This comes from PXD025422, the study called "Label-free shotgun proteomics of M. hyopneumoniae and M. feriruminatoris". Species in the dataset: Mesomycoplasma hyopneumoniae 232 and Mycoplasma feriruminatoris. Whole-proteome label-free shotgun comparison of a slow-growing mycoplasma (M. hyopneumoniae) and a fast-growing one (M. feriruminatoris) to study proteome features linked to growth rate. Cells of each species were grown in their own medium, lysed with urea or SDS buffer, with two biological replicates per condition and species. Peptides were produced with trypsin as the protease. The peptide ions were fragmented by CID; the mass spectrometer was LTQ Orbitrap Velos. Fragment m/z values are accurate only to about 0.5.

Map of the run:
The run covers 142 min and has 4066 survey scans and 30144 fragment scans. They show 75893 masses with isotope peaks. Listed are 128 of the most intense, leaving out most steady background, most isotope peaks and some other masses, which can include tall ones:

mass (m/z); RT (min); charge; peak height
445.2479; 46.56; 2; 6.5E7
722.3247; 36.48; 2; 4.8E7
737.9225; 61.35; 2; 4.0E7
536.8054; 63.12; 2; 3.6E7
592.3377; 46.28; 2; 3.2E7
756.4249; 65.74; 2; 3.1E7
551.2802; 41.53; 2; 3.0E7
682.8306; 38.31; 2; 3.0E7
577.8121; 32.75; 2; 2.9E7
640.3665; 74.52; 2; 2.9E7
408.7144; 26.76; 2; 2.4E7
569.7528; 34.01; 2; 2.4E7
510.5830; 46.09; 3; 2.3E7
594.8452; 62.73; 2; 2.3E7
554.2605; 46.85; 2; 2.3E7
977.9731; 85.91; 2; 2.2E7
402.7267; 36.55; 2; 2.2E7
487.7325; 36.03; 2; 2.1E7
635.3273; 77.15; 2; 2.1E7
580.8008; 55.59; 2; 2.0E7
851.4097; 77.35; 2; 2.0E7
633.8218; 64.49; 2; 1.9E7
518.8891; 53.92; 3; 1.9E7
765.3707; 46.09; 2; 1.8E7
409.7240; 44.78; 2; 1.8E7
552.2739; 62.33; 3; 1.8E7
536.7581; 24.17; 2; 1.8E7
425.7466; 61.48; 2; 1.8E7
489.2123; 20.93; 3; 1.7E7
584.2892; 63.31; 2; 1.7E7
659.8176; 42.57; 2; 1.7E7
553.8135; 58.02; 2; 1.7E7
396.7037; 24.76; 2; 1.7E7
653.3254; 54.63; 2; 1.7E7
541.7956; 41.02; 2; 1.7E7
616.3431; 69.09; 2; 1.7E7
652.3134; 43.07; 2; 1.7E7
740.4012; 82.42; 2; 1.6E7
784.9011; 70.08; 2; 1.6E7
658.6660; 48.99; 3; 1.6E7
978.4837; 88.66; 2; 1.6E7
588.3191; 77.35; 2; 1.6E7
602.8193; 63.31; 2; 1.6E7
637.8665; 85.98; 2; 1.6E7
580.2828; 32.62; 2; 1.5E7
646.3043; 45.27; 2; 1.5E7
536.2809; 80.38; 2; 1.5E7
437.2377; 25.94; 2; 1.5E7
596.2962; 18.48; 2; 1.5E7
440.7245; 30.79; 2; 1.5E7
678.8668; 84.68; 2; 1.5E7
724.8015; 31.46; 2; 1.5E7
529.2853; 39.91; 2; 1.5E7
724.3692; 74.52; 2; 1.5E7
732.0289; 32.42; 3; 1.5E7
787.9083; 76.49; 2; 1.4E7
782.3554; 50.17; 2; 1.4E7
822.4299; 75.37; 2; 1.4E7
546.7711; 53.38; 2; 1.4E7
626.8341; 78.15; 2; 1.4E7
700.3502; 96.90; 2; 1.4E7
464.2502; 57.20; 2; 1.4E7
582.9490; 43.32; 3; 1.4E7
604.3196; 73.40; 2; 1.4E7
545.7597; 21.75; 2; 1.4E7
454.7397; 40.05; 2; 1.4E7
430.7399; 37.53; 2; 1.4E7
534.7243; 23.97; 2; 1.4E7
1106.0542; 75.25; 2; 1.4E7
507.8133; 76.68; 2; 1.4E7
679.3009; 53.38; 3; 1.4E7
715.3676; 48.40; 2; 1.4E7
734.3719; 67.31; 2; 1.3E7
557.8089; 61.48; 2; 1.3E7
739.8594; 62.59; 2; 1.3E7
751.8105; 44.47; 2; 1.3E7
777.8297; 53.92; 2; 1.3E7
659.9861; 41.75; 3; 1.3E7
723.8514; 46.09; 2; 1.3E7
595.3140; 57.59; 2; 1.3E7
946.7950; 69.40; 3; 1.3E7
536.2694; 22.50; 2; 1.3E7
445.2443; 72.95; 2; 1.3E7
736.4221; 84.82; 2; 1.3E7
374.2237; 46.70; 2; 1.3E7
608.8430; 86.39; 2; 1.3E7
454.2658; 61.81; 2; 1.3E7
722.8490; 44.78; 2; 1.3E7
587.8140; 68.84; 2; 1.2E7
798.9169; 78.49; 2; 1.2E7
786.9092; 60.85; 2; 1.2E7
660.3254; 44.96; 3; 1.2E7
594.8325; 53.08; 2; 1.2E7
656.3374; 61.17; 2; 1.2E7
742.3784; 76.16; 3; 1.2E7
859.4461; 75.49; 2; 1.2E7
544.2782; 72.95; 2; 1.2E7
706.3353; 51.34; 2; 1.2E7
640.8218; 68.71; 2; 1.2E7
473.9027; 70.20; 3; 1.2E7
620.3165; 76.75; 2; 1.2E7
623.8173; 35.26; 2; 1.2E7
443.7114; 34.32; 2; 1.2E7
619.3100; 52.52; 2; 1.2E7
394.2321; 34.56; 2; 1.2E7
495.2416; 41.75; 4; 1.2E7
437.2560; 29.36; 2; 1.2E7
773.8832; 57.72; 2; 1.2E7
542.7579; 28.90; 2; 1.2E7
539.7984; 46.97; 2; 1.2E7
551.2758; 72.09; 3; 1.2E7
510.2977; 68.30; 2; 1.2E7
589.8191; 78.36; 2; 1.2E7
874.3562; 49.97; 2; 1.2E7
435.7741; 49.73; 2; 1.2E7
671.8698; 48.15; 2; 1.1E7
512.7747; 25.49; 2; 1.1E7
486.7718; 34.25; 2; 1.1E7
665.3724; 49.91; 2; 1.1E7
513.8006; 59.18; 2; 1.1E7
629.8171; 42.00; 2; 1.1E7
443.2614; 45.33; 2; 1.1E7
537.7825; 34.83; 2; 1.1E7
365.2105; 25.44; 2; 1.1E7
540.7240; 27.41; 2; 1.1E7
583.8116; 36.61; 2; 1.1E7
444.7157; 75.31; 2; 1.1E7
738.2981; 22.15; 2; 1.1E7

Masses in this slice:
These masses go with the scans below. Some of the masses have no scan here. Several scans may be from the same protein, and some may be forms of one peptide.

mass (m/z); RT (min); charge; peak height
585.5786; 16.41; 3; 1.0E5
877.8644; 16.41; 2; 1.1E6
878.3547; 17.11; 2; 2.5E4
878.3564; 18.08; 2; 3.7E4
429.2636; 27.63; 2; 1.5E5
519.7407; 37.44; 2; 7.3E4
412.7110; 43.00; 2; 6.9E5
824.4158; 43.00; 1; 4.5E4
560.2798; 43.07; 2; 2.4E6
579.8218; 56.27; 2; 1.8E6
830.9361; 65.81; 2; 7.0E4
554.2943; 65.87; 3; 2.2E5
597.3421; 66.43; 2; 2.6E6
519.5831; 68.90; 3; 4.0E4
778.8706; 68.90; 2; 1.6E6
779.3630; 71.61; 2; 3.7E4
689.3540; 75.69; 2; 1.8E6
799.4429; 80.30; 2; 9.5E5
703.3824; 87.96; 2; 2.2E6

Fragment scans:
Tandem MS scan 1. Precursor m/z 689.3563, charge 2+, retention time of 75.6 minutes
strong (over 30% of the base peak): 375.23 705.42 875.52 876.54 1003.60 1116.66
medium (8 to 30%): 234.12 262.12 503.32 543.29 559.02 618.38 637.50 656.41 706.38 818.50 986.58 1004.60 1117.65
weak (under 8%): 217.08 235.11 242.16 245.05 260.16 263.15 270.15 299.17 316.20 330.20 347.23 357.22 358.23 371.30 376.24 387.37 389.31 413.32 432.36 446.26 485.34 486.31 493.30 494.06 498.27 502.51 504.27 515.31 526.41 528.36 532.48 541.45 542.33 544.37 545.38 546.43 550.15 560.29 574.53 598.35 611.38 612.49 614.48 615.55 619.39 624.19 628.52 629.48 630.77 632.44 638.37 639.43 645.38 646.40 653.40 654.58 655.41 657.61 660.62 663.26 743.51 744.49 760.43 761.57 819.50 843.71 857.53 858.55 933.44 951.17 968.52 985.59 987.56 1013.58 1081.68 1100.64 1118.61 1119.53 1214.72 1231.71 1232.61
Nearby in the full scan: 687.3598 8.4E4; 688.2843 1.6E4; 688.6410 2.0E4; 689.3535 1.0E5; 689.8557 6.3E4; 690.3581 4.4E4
Fragment assignments: y2+ 260.16, y3+ 389.31, y5+ 618.38, y6+ 705.42, y7+ 818.50, y8+ 875.52, y9+ 1003.60, y10+ 1116.66, y10++ 559.02, y11++ 632.44, b2+ 262.12, b3+ 375.23, b5+ 560.29, b7+ 760.43, b10+ 1118.61, b11+ 1231.71, y2-H2O+ 242.16, y9-H2O+ 985.59, y9-NH3+ 986.58, b3-H2O+ 357.22, b5-NH3+ 543.29, b6-NH3+ 656.41, b7-NH3+ 743.51, a2+ 234.12, y4+ or b4+ 503.32, b3+ 13C 376.24, b5-NH3+ 13C 544.37, y5+ 13C 619.39, b6-NH3+ 13C 657.61, y6+ 13C 706.38, b7-NH3+ 13C 744.49, b7+ 13C 761.57, y7+ 13C 819.50, y8+ 13C 876.54, y9-NH3+ 13C 987.56, y9+ 13C 1004.60, y10+ 13C 1117.65, b10+ 13C 1119.53, b11+ 13C 1232.61
Ranked matches:
* NFIQGLSDNELK 0.99
Protein: Membrane protein P80 (mhp363, Q600U1, Mesomycoplasma hyopneumoniae)

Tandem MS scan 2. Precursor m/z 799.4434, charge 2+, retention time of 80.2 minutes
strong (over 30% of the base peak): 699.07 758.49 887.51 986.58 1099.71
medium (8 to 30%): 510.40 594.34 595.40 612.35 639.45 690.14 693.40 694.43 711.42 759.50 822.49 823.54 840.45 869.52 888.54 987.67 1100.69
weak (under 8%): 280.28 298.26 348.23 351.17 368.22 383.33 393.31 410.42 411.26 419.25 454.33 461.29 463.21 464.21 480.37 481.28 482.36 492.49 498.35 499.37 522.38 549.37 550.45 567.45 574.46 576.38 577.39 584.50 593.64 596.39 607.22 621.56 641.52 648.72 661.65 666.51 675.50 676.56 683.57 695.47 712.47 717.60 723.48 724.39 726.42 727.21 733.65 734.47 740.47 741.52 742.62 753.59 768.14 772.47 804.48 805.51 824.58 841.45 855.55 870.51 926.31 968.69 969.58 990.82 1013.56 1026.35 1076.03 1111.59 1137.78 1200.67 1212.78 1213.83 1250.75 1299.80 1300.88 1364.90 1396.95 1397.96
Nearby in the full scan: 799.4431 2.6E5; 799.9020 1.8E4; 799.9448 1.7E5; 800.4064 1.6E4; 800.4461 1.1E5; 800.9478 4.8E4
Fragment assignments: y3+ 348.23, y4+ 461.29, y7+ 758.49, y8+ 887.51, y9+ 986.58, y10+ 1099.71, y11+ 1212.78, y12+ 1299.80, y13+ 1396.95, y13++ 699.07, b5+ 499.37, b6+ 612.35, b7+ 711.42, b8+ 840.45, b12+ 1250.75, y7-H2O+ 740.47, y7-NH3+ 741.52, y8-H2O+ 869.52, y13-H2O++ 690.14, b5-H2O+ 481.28, b6-H2O+ 594.34, b7-H2O+ 693.40, b8-H2O+ 822.49, b8-NH3+ 823.54, b7+ 13C 712.47, y7+ 13C 759.50, b8-NH3+ 13C 824.58, b8+ 13C 841.45, y8+ 13C 888.54, y9+ 13C 987.67, y10+ 13C 1100.69, y11+ 13C 1213.83, y12+ 13C 1300.88, y13+ 13C 1397.96
Ranked matches:
* NSPSLLVEPSLLNSK 0.99
Protein: Membrane protein P80 (mhp363, Q600U1, Mesomycoplasma hyopneumoniae)

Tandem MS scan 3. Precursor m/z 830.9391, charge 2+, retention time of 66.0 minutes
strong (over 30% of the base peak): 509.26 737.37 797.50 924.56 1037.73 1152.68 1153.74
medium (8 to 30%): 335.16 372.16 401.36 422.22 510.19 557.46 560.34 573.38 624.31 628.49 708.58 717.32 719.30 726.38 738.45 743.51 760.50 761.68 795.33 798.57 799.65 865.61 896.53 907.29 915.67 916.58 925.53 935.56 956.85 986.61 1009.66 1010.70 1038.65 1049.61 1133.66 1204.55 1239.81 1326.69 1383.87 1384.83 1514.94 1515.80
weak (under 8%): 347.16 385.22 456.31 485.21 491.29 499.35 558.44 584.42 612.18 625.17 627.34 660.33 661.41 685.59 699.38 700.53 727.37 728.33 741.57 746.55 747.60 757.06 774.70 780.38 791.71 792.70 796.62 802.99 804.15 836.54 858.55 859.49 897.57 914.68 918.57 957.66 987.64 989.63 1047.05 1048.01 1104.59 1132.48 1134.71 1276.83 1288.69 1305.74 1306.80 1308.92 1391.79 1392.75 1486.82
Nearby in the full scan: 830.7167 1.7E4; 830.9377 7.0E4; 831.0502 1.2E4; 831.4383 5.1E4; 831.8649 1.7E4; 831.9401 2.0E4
Fragment assignments: y3+ 335.16, y4+ 422.22, y5+ 509.26, y6+ 624.31, y7+ 737.37, y8+ 836.54, y9+ 935.56, y10+ 1049.61, y12+ 1276.83, y13+ 1391.79, b3+ 385.22, b4+ 499.35, b6+ 726.38, b8+ 924.56, b9+ 1037.73, b10+ 1152.68, b11+ 1239.81, b12+ 1326.69, b13+ 1383.87, b14+ 1514.94, y5-H2O+ 491.29, y9-NH3+ 918.57, a5+ 584.42, a7+ 797.50, a8+ 896.53, a9+ 1009.66, a14+ 1486.82, y5+ 13C 510.19, y6+ 13C 625.17, b6+ 13C 727.37, y7+ 13C 738.45, b8+ 13C 925.53, b9+ 13C 1038.65, b10+ 13C 1153.74, b13+ 13C 1384.83, y13+ 13C 1392.75, b14+ 13C 1515.80
Ranked matches:
* IRDNLNVVLDSSGMK 0.99
Protein: Membrane protein P80 (mhp363, Q600U1, Mesomycoplasma hyopneumoniae)

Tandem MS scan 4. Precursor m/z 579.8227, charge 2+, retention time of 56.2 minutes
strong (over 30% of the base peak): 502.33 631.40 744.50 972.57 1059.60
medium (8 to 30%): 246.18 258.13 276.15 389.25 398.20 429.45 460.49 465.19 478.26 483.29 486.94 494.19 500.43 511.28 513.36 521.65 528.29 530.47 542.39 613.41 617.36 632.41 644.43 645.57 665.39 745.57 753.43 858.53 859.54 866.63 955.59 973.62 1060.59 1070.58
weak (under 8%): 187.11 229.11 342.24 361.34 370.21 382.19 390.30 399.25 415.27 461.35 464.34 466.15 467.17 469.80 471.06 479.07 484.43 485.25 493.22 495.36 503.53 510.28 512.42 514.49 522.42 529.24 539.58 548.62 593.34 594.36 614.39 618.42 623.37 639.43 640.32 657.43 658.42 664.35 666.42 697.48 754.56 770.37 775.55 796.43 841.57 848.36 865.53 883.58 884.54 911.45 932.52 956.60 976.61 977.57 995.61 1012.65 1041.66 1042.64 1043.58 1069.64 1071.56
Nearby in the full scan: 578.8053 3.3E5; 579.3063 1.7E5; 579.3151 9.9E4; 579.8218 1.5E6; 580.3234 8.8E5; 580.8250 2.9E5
Fragment assignments: y2+ 276.15, y3+ 389.25, y4+ 502.33, y5+ 631.40, y6+ 744.50, y7+ 858.53, y8+ 972.57, y8++ 486.94, y9+ 1059.60, y9++ 530.47, b2+ 187.11, b4+ 415.27, b5+ 528.29, b6+ 657.43, b7+ 770.37, b8+ 883.58, b9+ 1012.65, y2-H2O+ 258.13, y5-H2O+ 613.41, y7-NH3+ 841.57, y9-H2O+ 1041.66, y9-NH3+ 1042.64, b4-NH3+ 398.20, b5-H2O+ 510.28, b5-NH3+ 511.28, b6-H2O+ 639.43, b6-NH3+ 640.32, b7-NH3+ 753.43, b8-H2O+ 865.53, b9-NH3+ 995.61, y3+ 13C 390.30, b4-NH3+ 13C 399.25, b5-NH3+ 13C 512.42, b5+ 13C 529.24, y5+ 13C 632.41, y6+ 13C 745.57, b7-NH3+ 13C 754.56, y7+ 13C 859.54, b8+ 13C 884.54, y8+ 13C 973.62, y9-NH3+ 13C 1043.58, y9+ 13C 1060.59
Ranked matches:
* VSNNLELIEK 0.99
Protein: Membrane protein P80 (mhp363, Q600U1, Mesomycoplasma hyopneumoniae)

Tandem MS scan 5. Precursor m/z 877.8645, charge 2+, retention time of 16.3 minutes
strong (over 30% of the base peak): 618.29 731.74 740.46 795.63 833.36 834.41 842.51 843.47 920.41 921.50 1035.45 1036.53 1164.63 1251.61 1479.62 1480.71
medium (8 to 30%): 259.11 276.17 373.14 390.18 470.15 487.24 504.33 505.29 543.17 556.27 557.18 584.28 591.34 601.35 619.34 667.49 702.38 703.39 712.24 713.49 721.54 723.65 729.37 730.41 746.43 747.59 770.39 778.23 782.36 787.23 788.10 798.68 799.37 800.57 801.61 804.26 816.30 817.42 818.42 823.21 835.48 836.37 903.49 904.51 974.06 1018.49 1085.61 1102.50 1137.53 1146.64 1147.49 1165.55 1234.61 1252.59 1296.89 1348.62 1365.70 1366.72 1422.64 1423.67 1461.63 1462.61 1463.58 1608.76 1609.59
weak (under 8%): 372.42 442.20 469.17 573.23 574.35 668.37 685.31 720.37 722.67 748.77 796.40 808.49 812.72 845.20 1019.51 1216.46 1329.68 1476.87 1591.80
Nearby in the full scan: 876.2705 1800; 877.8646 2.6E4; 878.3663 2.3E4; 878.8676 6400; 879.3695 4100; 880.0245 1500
Fragment assignments: y5+ 618.29, y6+ 746.43, y7+ 833.36, y8+ 920.41, y9+ 1035.45, y10+ 1164.63, y11+ 1251.61, y13+ 1422.64, y14+ 1479.62, y14++ 740.46, b2+ 276.17, b6+ 591.34, b7+ 720.37, b11+ 1137.53, b15+ 1608.76, y5-NH3+ 601.35, y6-NH3+ 729.37, y8-NH3+ 903.49, y9-NH3+ 1018.49, y10-H2O+ 1146.64, y10-NH3+ 1147.49, y14-H2O+ 1461.63, y14-NH3+ 1462.61, b2-NH3+ 259.11, b6-H2O+ 573.23, b7-H2O+ 702.38, b7-NH3+ 703.39, b8-NH3+ 818.42, b14-NH3+ 1476.87, b15-NH3+ 1591.80, b4-NH3+ or y3-NH3+ 373.14, b4+ or y3+ 390.18, b5-NH3+ or y4-NH3+ 487.24, b5+ or y4+ 504.33, b12-NH3+ or y11-NH3+ 1234.61, b13-NH3+ or y12-NH3+ 1348.62, y12+ or b13+ 1365.70, y5+ 13C 619.34, y6-NH3+ 13C 730.41, y6+ 13C 747.59, y7+ 13C 834.41, y8+ 13C 921.50, y9+ 13C 1036.53, y10+ 13C 1165.55, y11+ 13C 1252.59, y14-NH3+ 13C 1463.58, y14+ 13C 1480.71, b15+ 13C 1609.59
Ranked matches:
* FQGGNSEDSSQNNQDK 0.99
Protein: Membrane protein P80 (mhp363, Q600U1, Mesomycoplasma hyopneumoniae)

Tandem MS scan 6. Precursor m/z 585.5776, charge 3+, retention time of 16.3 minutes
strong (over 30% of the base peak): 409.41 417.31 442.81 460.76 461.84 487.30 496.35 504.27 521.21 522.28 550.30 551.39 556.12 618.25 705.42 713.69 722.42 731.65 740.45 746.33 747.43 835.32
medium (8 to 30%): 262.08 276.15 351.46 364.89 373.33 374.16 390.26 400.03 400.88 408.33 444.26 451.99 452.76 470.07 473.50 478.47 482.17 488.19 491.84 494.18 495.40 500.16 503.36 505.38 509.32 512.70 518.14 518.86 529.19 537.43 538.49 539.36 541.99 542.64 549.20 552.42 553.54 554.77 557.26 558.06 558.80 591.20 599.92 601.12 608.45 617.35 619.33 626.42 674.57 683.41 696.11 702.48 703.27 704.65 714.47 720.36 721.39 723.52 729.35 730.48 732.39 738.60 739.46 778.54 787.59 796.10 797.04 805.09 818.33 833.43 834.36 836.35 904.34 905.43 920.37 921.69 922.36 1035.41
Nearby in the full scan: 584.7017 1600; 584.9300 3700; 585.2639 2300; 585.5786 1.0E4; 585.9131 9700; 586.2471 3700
Same neutral mass as scan 5, at another charge and at about the same time. The peaks in common include scan 5's b6+, b7+, y5+, y6+, y7+, y8+, y9+ and y14++.
Fragment assignments: y2+ 262.08, y4+ 504.27, y5+ 618.25, y6+ 746.33, y7+ 833.43, y7++ 417.31, y8+ 920.37, y8++ 460.76, y9+ 1035.41, y14++ 740.45, b2+ 276.15, b6+ 591.20, b7+ 720.36, b8+ 835.32, b9+ 922.36, b9++ 461.84, y6-NH3+ 729.35, b10-H2O++ 496.35, y3+ or b4+ 390.26, y11++ or b12++ 626.42, y12++ or b13++ 683.41, y5+ 13C 619.33, b7+ 13C 721.39, y6-NH3+ 13C 730.48, y7+ 13C 834.36, b8+ 13C 836.35
Ranked matches:
* FQGGNSEDSSQNNQDK 0.99
Protein: Membrane protein P80 (mhp363, Q600U1, Mesomycoplasma hyopneumoniae)

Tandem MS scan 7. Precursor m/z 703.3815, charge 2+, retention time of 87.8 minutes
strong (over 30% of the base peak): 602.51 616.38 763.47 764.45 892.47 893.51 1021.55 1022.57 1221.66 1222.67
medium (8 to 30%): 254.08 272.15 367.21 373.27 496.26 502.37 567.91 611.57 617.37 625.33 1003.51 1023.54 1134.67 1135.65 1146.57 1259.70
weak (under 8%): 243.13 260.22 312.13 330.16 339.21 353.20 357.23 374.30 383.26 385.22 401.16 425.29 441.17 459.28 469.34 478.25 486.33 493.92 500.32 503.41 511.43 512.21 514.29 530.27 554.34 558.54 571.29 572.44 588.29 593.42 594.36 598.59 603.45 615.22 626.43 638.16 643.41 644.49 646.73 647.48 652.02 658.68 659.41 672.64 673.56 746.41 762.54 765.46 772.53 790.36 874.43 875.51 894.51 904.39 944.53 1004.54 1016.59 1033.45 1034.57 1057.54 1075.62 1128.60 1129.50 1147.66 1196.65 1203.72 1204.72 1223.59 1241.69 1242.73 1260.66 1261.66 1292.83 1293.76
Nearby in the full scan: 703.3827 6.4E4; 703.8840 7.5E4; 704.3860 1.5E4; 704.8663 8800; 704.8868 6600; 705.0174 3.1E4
Fragment assignments: y2+ 260.22, y3+ 373.27, y4+ 502.37, y5+ 616.38, y6+ 763.47, y7+ 892.47, y8+ 1021.55, y9+ 1134.67, y9++ 567.91, y10+ 1221.66, y10++ 611.57, b3+ 272.15, b4+ 385.22, b5+ 514.29, b6+ 643.41, b7+ 790.36, b8+ 904.39, b9+ 1033.45, b10+ 1146.57, b11+ 1259.70, y6-NH3+ 746.41, y7-NH3+ 875.51, y8-H2O+ 1003.51, y10-H2O+ 1203.72, y10-H2O++ 602.51, b3-H2O+ 254.08, b4-H2O+ 367.21, b5-H2O+ 496.26, b6-H2O+ 625.33, b10-H2O+ 1128.60, b11-H2O+ 1241.69, b11-NH3+ 1242.73, a4+ 357.23, a5+ 486.33, y4+ 13C 503.41, y5+ 13C 617.37, b6-H2O+ 13C 626.43, b6+ 13C 644.49, y6+ 13C 764.45, y7+ 13C 893.51, y8+ 13C 1022.57, b9+ 13C 1034.57, y9+ 13C 1135.65, b10+ 13C 1147.66, y10+ 13C 1222.67, b11+ 13C 1260.66
Ranked matches:
* IASLEEFNEIIK 0.99
Protein: Membrane protein P80 (mhp363, Q600U1, Mesomycoplasma hyopneumoniae)

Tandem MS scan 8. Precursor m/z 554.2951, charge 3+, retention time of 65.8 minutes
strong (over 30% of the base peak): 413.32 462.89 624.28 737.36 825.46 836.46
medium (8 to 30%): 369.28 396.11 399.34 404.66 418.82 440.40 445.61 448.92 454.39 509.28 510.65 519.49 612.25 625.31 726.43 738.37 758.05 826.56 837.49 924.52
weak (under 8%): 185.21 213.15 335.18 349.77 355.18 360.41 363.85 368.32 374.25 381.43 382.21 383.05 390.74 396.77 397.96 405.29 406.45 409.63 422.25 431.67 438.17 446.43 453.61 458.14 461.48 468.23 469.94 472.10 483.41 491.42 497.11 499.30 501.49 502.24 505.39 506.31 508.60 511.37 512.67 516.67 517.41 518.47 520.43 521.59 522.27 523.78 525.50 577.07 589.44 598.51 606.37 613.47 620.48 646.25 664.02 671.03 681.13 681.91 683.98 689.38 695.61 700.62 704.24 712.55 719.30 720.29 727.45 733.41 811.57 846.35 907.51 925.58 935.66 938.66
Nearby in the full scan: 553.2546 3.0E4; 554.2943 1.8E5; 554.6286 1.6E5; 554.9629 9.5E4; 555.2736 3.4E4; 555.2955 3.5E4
Same neutral mass as scan 3, at another charge and at about the same time. The peaks in common include scan 3's b6+, b8+, y3+, y4+, y5+, y6+, y7+ and y8+.
Fragment assignments: y3+ 335.18, y4+ 422.25, y5+ 509.28, y6+ 624.28, y7+ 737.36, y7++ 369.28, y8+ 836.46, y8++ 418.82, y9++ 468.23, b4+ 499.30, b6+ 726.43, b7+ 825.46, b7++ 413.32, b8+ 924.52, b8++ 462.89, b9++ 519.49, b14++ 758.05, y6+ 13C 625.31, b6+ 13C 727.45, y7+ 13C 738.37, b7+ 13C 826.56, y8+ 13C 837.49, b8+ 13C 925.58
Ranked matches:
* IRDNLNVVLDSSGMK 0.99
Protein: Membrane protein P80 (mhp363, Q600U1, Mesomycoplasma hyopneumoniae)

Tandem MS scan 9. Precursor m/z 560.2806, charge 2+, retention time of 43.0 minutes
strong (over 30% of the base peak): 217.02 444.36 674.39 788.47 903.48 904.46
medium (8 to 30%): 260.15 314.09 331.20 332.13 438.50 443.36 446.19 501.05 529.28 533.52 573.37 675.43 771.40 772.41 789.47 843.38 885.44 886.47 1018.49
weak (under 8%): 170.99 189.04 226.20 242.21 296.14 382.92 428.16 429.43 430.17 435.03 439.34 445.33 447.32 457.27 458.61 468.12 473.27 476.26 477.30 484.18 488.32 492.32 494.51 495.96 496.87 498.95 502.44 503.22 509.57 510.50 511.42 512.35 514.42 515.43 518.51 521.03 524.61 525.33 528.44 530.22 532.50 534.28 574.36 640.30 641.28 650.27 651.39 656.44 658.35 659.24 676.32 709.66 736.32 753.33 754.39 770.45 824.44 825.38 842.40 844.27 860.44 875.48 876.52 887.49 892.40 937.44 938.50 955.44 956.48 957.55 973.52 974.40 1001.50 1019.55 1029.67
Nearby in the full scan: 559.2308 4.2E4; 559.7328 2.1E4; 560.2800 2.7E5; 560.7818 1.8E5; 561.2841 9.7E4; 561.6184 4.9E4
Fragment assignments: y2+ 260.15, y3+ 331.20, y4+ 444.36, y5+ 573.37, y6+ 674.39, y7+ 788.47, y8+ 903.48, y9+ 1018.49, b2+ 217.02, b3+ 332.13, b4+ 446.19, b8+ 860.44, b9+ 973.52, y2-H2O+ 242.21, y6-H2O+ 656.44, y7-H2O+ 770.45, y8-H2O+ 885.44, y8-NH3+ 886.47, y8-H2O++ 443.36, y9-NH3+ 1001.50, b3-H2O+ 314.09, b4-H2O+ 428.16, b5-H2O+ 529.28, b6-NH3+ 659.24, b8-H2O+ 842.40, b8-NH3+ 843.38, b9-H2O+ 955.44, b9-NH3+ 956.48, a2+ 189.04, y7-NH3+ or b7-H2O+ 771.40, y4+ 13C 445.33, b4+ 13C 447.32, y5+ 13C 574.36, y6+ 13C 675.43, y7+ 13C 789.47, b8-NH3+ 13C 844.27, y8-NH3+ 13C 887.49, y8+ 13C 904.46, b9-NH3+ 13C 957.55, b9+ 13C 974.40, y9+ 13C 1019.55
Ranked matches:
* TDDNTELALK 0.99
Protein: Membrane protein P80 (mhp363, Q600U1, Mesomycoplasma hyopneumoniae)

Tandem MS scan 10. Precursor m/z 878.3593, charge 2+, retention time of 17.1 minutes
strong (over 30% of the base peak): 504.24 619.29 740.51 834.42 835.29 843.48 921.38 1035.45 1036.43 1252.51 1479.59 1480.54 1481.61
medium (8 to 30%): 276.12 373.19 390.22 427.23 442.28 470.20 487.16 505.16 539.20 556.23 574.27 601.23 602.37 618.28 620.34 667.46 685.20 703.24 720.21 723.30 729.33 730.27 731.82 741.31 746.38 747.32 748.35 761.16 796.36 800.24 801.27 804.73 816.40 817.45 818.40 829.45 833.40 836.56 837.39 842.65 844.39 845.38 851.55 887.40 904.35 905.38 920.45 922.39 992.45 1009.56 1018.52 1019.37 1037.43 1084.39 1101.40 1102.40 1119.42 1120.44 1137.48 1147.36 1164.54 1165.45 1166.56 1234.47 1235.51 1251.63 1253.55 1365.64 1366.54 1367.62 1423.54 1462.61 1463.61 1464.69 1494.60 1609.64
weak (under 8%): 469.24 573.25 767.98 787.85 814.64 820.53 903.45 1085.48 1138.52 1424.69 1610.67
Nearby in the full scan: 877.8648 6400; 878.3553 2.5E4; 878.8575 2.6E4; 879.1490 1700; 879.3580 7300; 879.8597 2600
Relative to scan 5, this peptide measures about 0.99 Da heavier. The peaks in common include scan 5's b2+, b7+ and b11+.
Fragment assignments: y5+ 619.29, y6+ 747.32, y7+ 834.42, y8+ 921.38, y9+ 1036.43, y10+ 1165.45, y11+ 1252.51, y13+ 1423.54, y14+ 1480.54, b2+ 276.12, b5+ 504.24, b7+ 720.21, b11+ 1137.48, b12+ 1251.63, b14+ 1494.60, b15+ 1609.64, y5-H2O+ 601.23, y6-H2O+ 729.33, y6-NH3+ 730.27, y7-H2O+ 816.40, y8-H2O+ 903.45, y11-NH3+ 1235.51, y14-H2O+ 1462.61, b5-NH3+ 487.16, b6-H2O+ 573.25, b6-NH3+ 574.27, b7-NH3+ 703.24, b8-NH3+ 818.40, b10-NH3+ 992.45, b11-H2O+ 1119.42, b11-NH3+ 1120.44, b4-NH3+ or y3-NH3+ 373.19, y3+ or b4+ 390.22, b9-H2O+ or y8-NH3+ 904.35, b12-NH3+ or y11-H2O+ 1234.47, y12+ or b13+ 1366.54, y5+ 13C 620.34, y6+ 13C 748.35, y9+ 13C 1037.43, b11+ 13C 1138.52, y10+ 13C 1166.56, y11+ 13C 1253.55, y13+ 13C 1424.69, y14+ 13C 1481.61, b15+ 13C 1610.67
Ranked matches:
* FQGGNSEDSSQNN(deam)QDK 0.50
* FQGGNSEDSSQNNQ(deam)DK 0.40
* FQGGNSEDSSQN(deam)NQDK 0.10
Localization is not certain.
Protein: Membrane protein P80 (mhp363, Q600U1, Mesomycoplasma hyopneumoniae)

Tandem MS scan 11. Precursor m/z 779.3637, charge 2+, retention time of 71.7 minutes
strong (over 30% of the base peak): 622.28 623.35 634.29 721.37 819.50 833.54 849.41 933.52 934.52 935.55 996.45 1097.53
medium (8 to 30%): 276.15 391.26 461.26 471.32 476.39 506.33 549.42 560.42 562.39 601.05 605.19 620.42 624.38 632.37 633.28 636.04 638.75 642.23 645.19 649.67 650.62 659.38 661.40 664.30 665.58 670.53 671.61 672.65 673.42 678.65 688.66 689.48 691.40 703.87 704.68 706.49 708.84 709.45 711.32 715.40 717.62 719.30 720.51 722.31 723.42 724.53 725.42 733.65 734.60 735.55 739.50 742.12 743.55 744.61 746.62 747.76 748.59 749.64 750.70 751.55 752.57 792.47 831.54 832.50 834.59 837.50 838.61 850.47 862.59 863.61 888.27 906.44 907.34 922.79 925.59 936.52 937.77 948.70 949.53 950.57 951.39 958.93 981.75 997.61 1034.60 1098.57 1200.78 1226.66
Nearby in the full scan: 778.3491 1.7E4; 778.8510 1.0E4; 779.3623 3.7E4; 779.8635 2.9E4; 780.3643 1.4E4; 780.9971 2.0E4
Fragment assignments: y2+ 276.15, y3+ 391.26, y4+ 506.33, y5+ 634.29, y6+ 721.37, y7+ 792.47, y8+ 849.41, y9+ 996.45, y10+ 1097.53, y10++ 549.42, y11+ 1226.66, y12++ 670.53, b4+ 461.26, b5+ 562.39, b6+ 709.45, b8+ 837.50, b6-H2O+ 691.40, b8-H2O+ 819.50, b9-H2O+ 906.44, y6+ 13C 722.31, b8+ 13C 838.61, y8+ 13C 850.47, y9+ 13C 997.61, y10+ 13C 1098.57
Ranked matches:
* AFLETFGASQN(deam)DTR 0.95
Protein: Membrane protein P80 (mhp363, Q600U1, Mesomycoplasma hyopneumoniae)

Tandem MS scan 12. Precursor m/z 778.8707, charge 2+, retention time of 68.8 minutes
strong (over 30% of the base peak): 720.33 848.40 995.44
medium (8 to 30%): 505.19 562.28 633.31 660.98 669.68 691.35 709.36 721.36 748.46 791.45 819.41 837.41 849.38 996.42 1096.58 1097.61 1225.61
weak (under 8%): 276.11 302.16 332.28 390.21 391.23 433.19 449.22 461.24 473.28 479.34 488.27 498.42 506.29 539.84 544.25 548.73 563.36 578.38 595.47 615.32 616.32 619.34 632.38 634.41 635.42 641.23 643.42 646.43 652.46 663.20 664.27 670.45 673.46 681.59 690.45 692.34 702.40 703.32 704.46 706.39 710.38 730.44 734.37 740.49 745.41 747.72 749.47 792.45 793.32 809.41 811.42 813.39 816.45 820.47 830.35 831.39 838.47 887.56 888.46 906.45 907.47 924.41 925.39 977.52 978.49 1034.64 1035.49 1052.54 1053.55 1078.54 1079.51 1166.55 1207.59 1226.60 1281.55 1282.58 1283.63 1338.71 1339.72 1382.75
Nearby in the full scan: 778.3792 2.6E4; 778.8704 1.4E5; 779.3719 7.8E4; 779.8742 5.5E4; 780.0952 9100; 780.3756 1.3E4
Against scan 11, this peptide measures about 0.99 Da lighter. Recurring here: that scan's b4+, b5+, b6+, b8+, y2+ and y3+.
Fragment assignments: y2+ 276.11, y3+ 391.23, y4+ 505.19, y5+ 633.31, y6+ 720.33, y7+ 791.45, y8+ 848.40, y9+ 995.44, y10+ 1096.58, y11+ 1225.61, y12++ 669.68, b3+ 332.28, b4+ 461.24, b5+ 562.28, b6+ 709.36, b8+ 837.41, b9+ 924.41, b10+ 1052.54, b11+ 1166.55, b12+ 1281.55, b13+ 1382.75, y4-NH3+ 488.27, y5-H2O+ 615.32, y5-NH3+ 616.32, y6-H2O+ 702.40, y6-NH3+ 703.32, y8-H2O+ 830.35, y8-NH3+ 831.39, y9-H2O+ 977.52, y9-NH3+ 978.49, y10-H2O+ 1078.54, y10-NH3+ 1079.51, y11-H2O+ 1207.59, y12-H2O++ 660.98, b5-H2O+ 544.25, b6-H2O+ 691.35, b7-H2O+ 748.46, b8-H2O+ 819.41, b9-H2O+ 906.45, a4+ 433.19, y4+ 13C 506.29, b5+ 13C 563.36, y5+ 13C 634.41, y6-NH3+ 13C 704.46, b6+ 13C 710.38, y6+ 13C 721.36, b7-H2O+ 13C 749.47, y7+ 13C 792.45, b8-H2O+ 13C 820.47, b8+ 13C 838.47, y8+ 13C 849.38, b9-H2O+ 13C 907.47, b9+ 13C 925.39, y9+ 13C 996.42, b10+ 13C 1053.55, y10+ 13C 1097.61, y11+ 13C 1226.60
Ranked matches:
* AFLETFGASQNDTR 0.99
Protein: Membrane protein P80 (mhp363, Q600U1, Mesomycoplasma hyopneumoniae)

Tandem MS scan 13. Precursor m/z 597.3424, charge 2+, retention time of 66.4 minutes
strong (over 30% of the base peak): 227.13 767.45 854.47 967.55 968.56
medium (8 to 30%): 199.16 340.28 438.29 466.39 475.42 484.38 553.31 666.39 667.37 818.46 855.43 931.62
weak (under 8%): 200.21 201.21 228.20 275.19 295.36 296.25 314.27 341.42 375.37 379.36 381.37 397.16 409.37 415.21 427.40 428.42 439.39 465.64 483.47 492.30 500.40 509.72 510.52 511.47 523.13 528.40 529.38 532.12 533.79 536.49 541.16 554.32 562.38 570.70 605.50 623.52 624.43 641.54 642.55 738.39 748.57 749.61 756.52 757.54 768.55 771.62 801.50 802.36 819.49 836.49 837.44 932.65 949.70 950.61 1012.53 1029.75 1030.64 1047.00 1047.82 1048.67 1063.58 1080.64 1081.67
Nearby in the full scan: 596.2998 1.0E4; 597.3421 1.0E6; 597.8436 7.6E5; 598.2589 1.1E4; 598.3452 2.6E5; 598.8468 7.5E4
Fragment assignments: y3+ 438.29, y4+ 553.31, y5+ 666.39, y6+ 767.45, y7+ 854.47, y8+ 967.55, y8++ 484.38, y9+ 1080.64, b2+ 227.13, b3+ 340.28, b4+ 427.40, b5+ 528.40, b6+ 641.54, b7+ 756.52, y8-H2O++ 475.42, b4-H2O+ 409.37, b5-H2O+ 510.52, b6-H2O+ 623.52, a2+ 199.16, y3+ 13C 439.39, b5-H2O+ 13C 511.47, b5+ 13C 529.38, y4+ 13C 554.32, b6+ 13C 642.55, y5+ 13C 667.37, b7+ 13C 757.54, y6+ 13C 768.55, y7+ 13C 855.43, y8+ 13C 968.56, y9+ 13C 1081.67
Ranked matches:
* ILLSTIDYQK 0.99
Protein: Membrane protein P80 (mhp363, Q600U1, Mesomycoplasma hyopneumoniae)

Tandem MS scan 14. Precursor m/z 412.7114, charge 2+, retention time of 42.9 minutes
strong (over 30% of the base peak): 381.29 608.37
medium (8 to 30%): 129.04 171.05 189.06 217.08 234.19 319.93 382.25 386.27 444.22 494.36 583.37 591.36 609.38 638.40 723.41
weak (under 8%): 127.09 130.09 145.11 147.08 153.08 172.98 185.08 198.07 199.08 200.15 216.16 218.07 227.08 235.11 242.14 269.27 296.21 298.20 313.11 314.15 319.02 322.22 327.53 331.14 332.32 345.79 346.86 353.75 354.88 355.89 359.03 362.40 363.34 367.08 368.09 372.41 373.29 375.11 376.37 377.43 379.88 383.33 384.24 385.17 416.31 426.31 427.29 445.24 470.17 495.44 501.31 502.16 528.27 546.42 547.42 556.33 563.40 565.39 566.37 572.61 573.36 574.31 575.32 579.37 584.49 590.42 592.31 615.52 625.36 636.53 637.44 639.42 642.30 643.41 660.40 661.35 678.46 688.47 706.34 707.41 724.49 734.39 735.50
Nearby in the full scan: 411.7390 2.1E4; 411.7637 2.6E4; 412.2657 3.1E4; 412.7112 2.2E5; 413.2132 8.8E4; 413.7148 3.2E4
Fragment assignments: y1+ 147.08, y2+ 234.19, y3+ 381.29, y4+ 494.36, y5+ 608.37, y6+ 723.41, b2+ 217.08, b3+ 331.14, b4+ 444.22, b5+ 591.36, b6+ 678.46, y1-H2O+ 129.04, y2-H2O+ 216.16, y6-NH3+ 706.34, b2-H2O+ 199.08, b3-H2O+ 313.11, b4-H2O+ 426.31, b5-H2O+ 573.36, b5-NH3+ 574.31, b6-H2O+ 660.40, b6-NH3+ 661.35, a2+ 189.06, y3+ 13C 382.25, b4+ 13C 445.24, y4+ 13C 495.44, b5-NH3+ 13C 575.32, b5+ 13C 592.31, y5+ 13C 609.38, y6-NH3+ 13C 707.41, y6+ 13C 724.49
Ranked matches:
* TDNLFSK 0.99
Protein: Membrane protein P80 (mhp363, Q600U1, Mesomycoplasma hyopneumoniae)

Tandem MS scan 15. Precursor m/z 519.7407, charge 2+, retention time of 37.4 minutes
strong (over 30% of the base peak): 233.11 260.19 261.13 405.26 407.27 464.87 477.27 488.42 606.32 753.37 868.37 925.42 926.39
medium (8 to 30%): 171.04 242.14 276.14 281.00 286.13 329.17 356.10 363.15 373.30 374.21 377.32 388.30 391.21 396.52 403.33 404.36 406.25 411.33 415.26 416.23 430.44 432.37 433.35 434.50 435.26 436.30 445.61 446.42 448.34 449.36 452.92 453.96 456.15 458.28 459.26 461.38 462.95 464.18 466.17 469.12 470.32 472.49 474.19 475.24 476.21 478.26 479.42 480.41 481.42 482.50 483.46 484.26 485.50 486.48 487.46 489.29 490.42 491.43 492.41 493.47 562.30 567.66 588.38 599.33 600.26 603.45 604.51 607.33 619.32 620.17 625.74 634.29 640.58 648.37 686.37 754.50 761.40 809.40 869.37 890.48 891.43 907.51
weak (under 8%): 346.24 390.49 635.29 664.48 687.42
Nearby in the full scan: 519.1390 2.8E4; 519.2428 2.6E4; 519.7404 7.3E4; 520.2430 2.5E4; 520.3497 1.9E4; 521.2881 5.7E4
Fragment assignments: y2+ 276.14, y3+ 363.15, y4+ 477.27, y5+ 606.32, y6+ 753.37, y7+ 868.37, y8+ 925.42, b3+ 286.13, b5+ 562.30, y3-NH3+ 346.24, y4-H2O+ 459.26, b4-H2O+ 415.26, y4+ 13C 478.26, y5+ 13C 607.33, y6+ 13C 754.50, y7+ 13C 869.37, y8+ 13C 926.39
Ranked matches:
* LGDFENSEK 0.99
Protein: Membrane protein P80 (mhp363, Q600U1, Mesomycoplasma hyopneumoniae)

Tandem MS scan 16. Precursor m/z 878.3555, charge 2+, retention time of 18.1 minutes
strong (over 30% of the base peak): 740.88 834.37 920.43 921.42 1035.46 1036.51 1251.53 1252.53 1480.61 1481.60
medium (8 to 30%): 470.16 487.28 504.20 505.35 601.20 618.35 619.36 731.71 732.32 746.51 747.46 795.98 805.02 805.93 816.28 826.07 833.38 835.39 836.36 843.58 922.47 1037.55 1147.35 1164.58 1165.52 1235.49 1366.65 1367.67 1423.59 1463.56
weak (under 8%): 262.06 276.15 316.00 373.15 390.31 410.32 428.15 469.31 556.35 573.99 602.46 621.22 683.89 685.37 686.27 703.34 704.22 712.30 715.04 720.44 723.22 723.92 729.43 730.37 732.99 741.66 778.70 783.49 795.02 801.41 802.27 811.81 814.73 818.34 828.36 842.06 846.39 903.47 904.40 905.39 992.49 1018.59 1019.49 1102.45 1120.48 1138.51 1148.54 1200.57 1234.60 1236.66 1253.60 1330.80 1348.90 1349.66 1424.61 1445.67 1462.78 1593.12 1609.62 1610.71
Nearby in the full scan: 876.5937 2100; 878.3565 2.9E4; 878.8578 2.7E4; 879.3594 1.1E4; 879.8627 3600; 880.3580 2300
Fragment assignments: y2+ 262.06, y5+ 619.36, y7+ 834.37, y8+ 921.42, y9+ 1036.51, y10+ 1165.52, y11+ 1252.53, y13+ 1423.59, y13++ 712.30, y14+ 1480.61, y14++ 740.88, y15++ 805.02, b2+ 276.15, b5+ 504.20, b7+ 720.44, b8+ 835.39, b12+ 1251.53, b15+ 1609.62, y6-H2O+ 729.43, y6-NH3+ 730.37, y8-H2O+ 903.47, y11-NH3+ 1235.49, y14-NH3+ 1463.56, y15-H2O++ 795.98, b4-NH3+ 373.15, b7-NH3+ 703.34, b8-NH3+ 818.34, b10-NH3+ 992.49, b11-NH3+ 1120.48, b5-NH3+ or y4-H2O+ 487.28, y12+ or b13+ 1366.65, b8+ 13C 836.36, y9+ 13C 1037.55, y11-NH3+ 13C 1236.66, y11+ 13C 1253.60, y13+ 13C 1424.61, y14+ 13C 1481.60, b15+ 13C 1610.71
Ranked matches:
* FQGGNSEDSSQNN(deam)QDK 0.40
* FQGGN(deam)SEDSSQNNQDK 0.25
* FQGGNSEDSSQ(deam)NNQDK 0.15
* FQGGNSEDSSQNNQ(deam)DK 0.10
Localization is not certain.
Protein: Membrane protein P80 (mhp363, Q600U1, Mesomycoplasma hyopneumoniae)

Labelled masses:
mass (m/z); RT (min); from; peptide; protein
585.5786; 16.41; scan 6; FQGGNSEDSSQNNQDK; mhp363
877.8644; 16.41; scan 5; FQGGNSEDSSQNNQDK; mhp363
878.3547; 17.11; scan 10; FQGGNSEDSSQNN(deam)QDK (site uncertain); mhp363
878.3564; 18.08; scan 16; FQGGNSEDSSQNN(deam)QDK (site uncertain); mhp363
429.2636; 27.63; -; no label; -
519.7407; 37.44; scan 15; LGDFENSEK; mhp363
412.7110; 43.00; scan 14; TDNLFSK; mhp363
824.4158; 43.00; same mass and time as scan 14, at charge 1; TDNLFSK; mhp363
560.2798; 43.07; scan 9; TDDNTELALK; mhp363
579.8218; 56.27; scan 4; VSNNLELIEK; mhp363
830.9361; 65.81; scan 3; IRDNLNVVLDSSGMK; mhp363
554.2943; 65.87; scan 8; IRDNLNVVLDSSGMK; mhp363
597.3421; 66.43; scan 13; ILLSTIDYQK; mhp363
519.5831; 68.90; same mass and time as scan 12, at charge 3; AFLETFGASQNDTR; mhp363
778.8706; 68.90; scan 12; AFLETFGASQNDTR; mhp363
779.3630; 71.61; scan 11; AFLETFGASQN(deam)DTR; mhp363
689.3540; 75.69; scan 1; NFIQGLSDNELK; mhp363
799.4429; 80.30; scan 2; NSPSLLVEPSLLNSK; mhp363
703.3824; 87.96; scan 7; IASLEEFNEIIK; mhp363

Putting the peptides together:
- Scans 1, 2, 3, 4, 5, 6, 7, 8, 9, 10, 11, 12, 13, 14, 15 and 16: 11 peptides of Membrane protein P80 (mhp363, Q600U1, Mesomycoplasma hyopneumoniae). These scans cover residues 359-404, 436-451, 464-478, 492-503, 508-521, 528-542 and 549-560 of its 701 residues.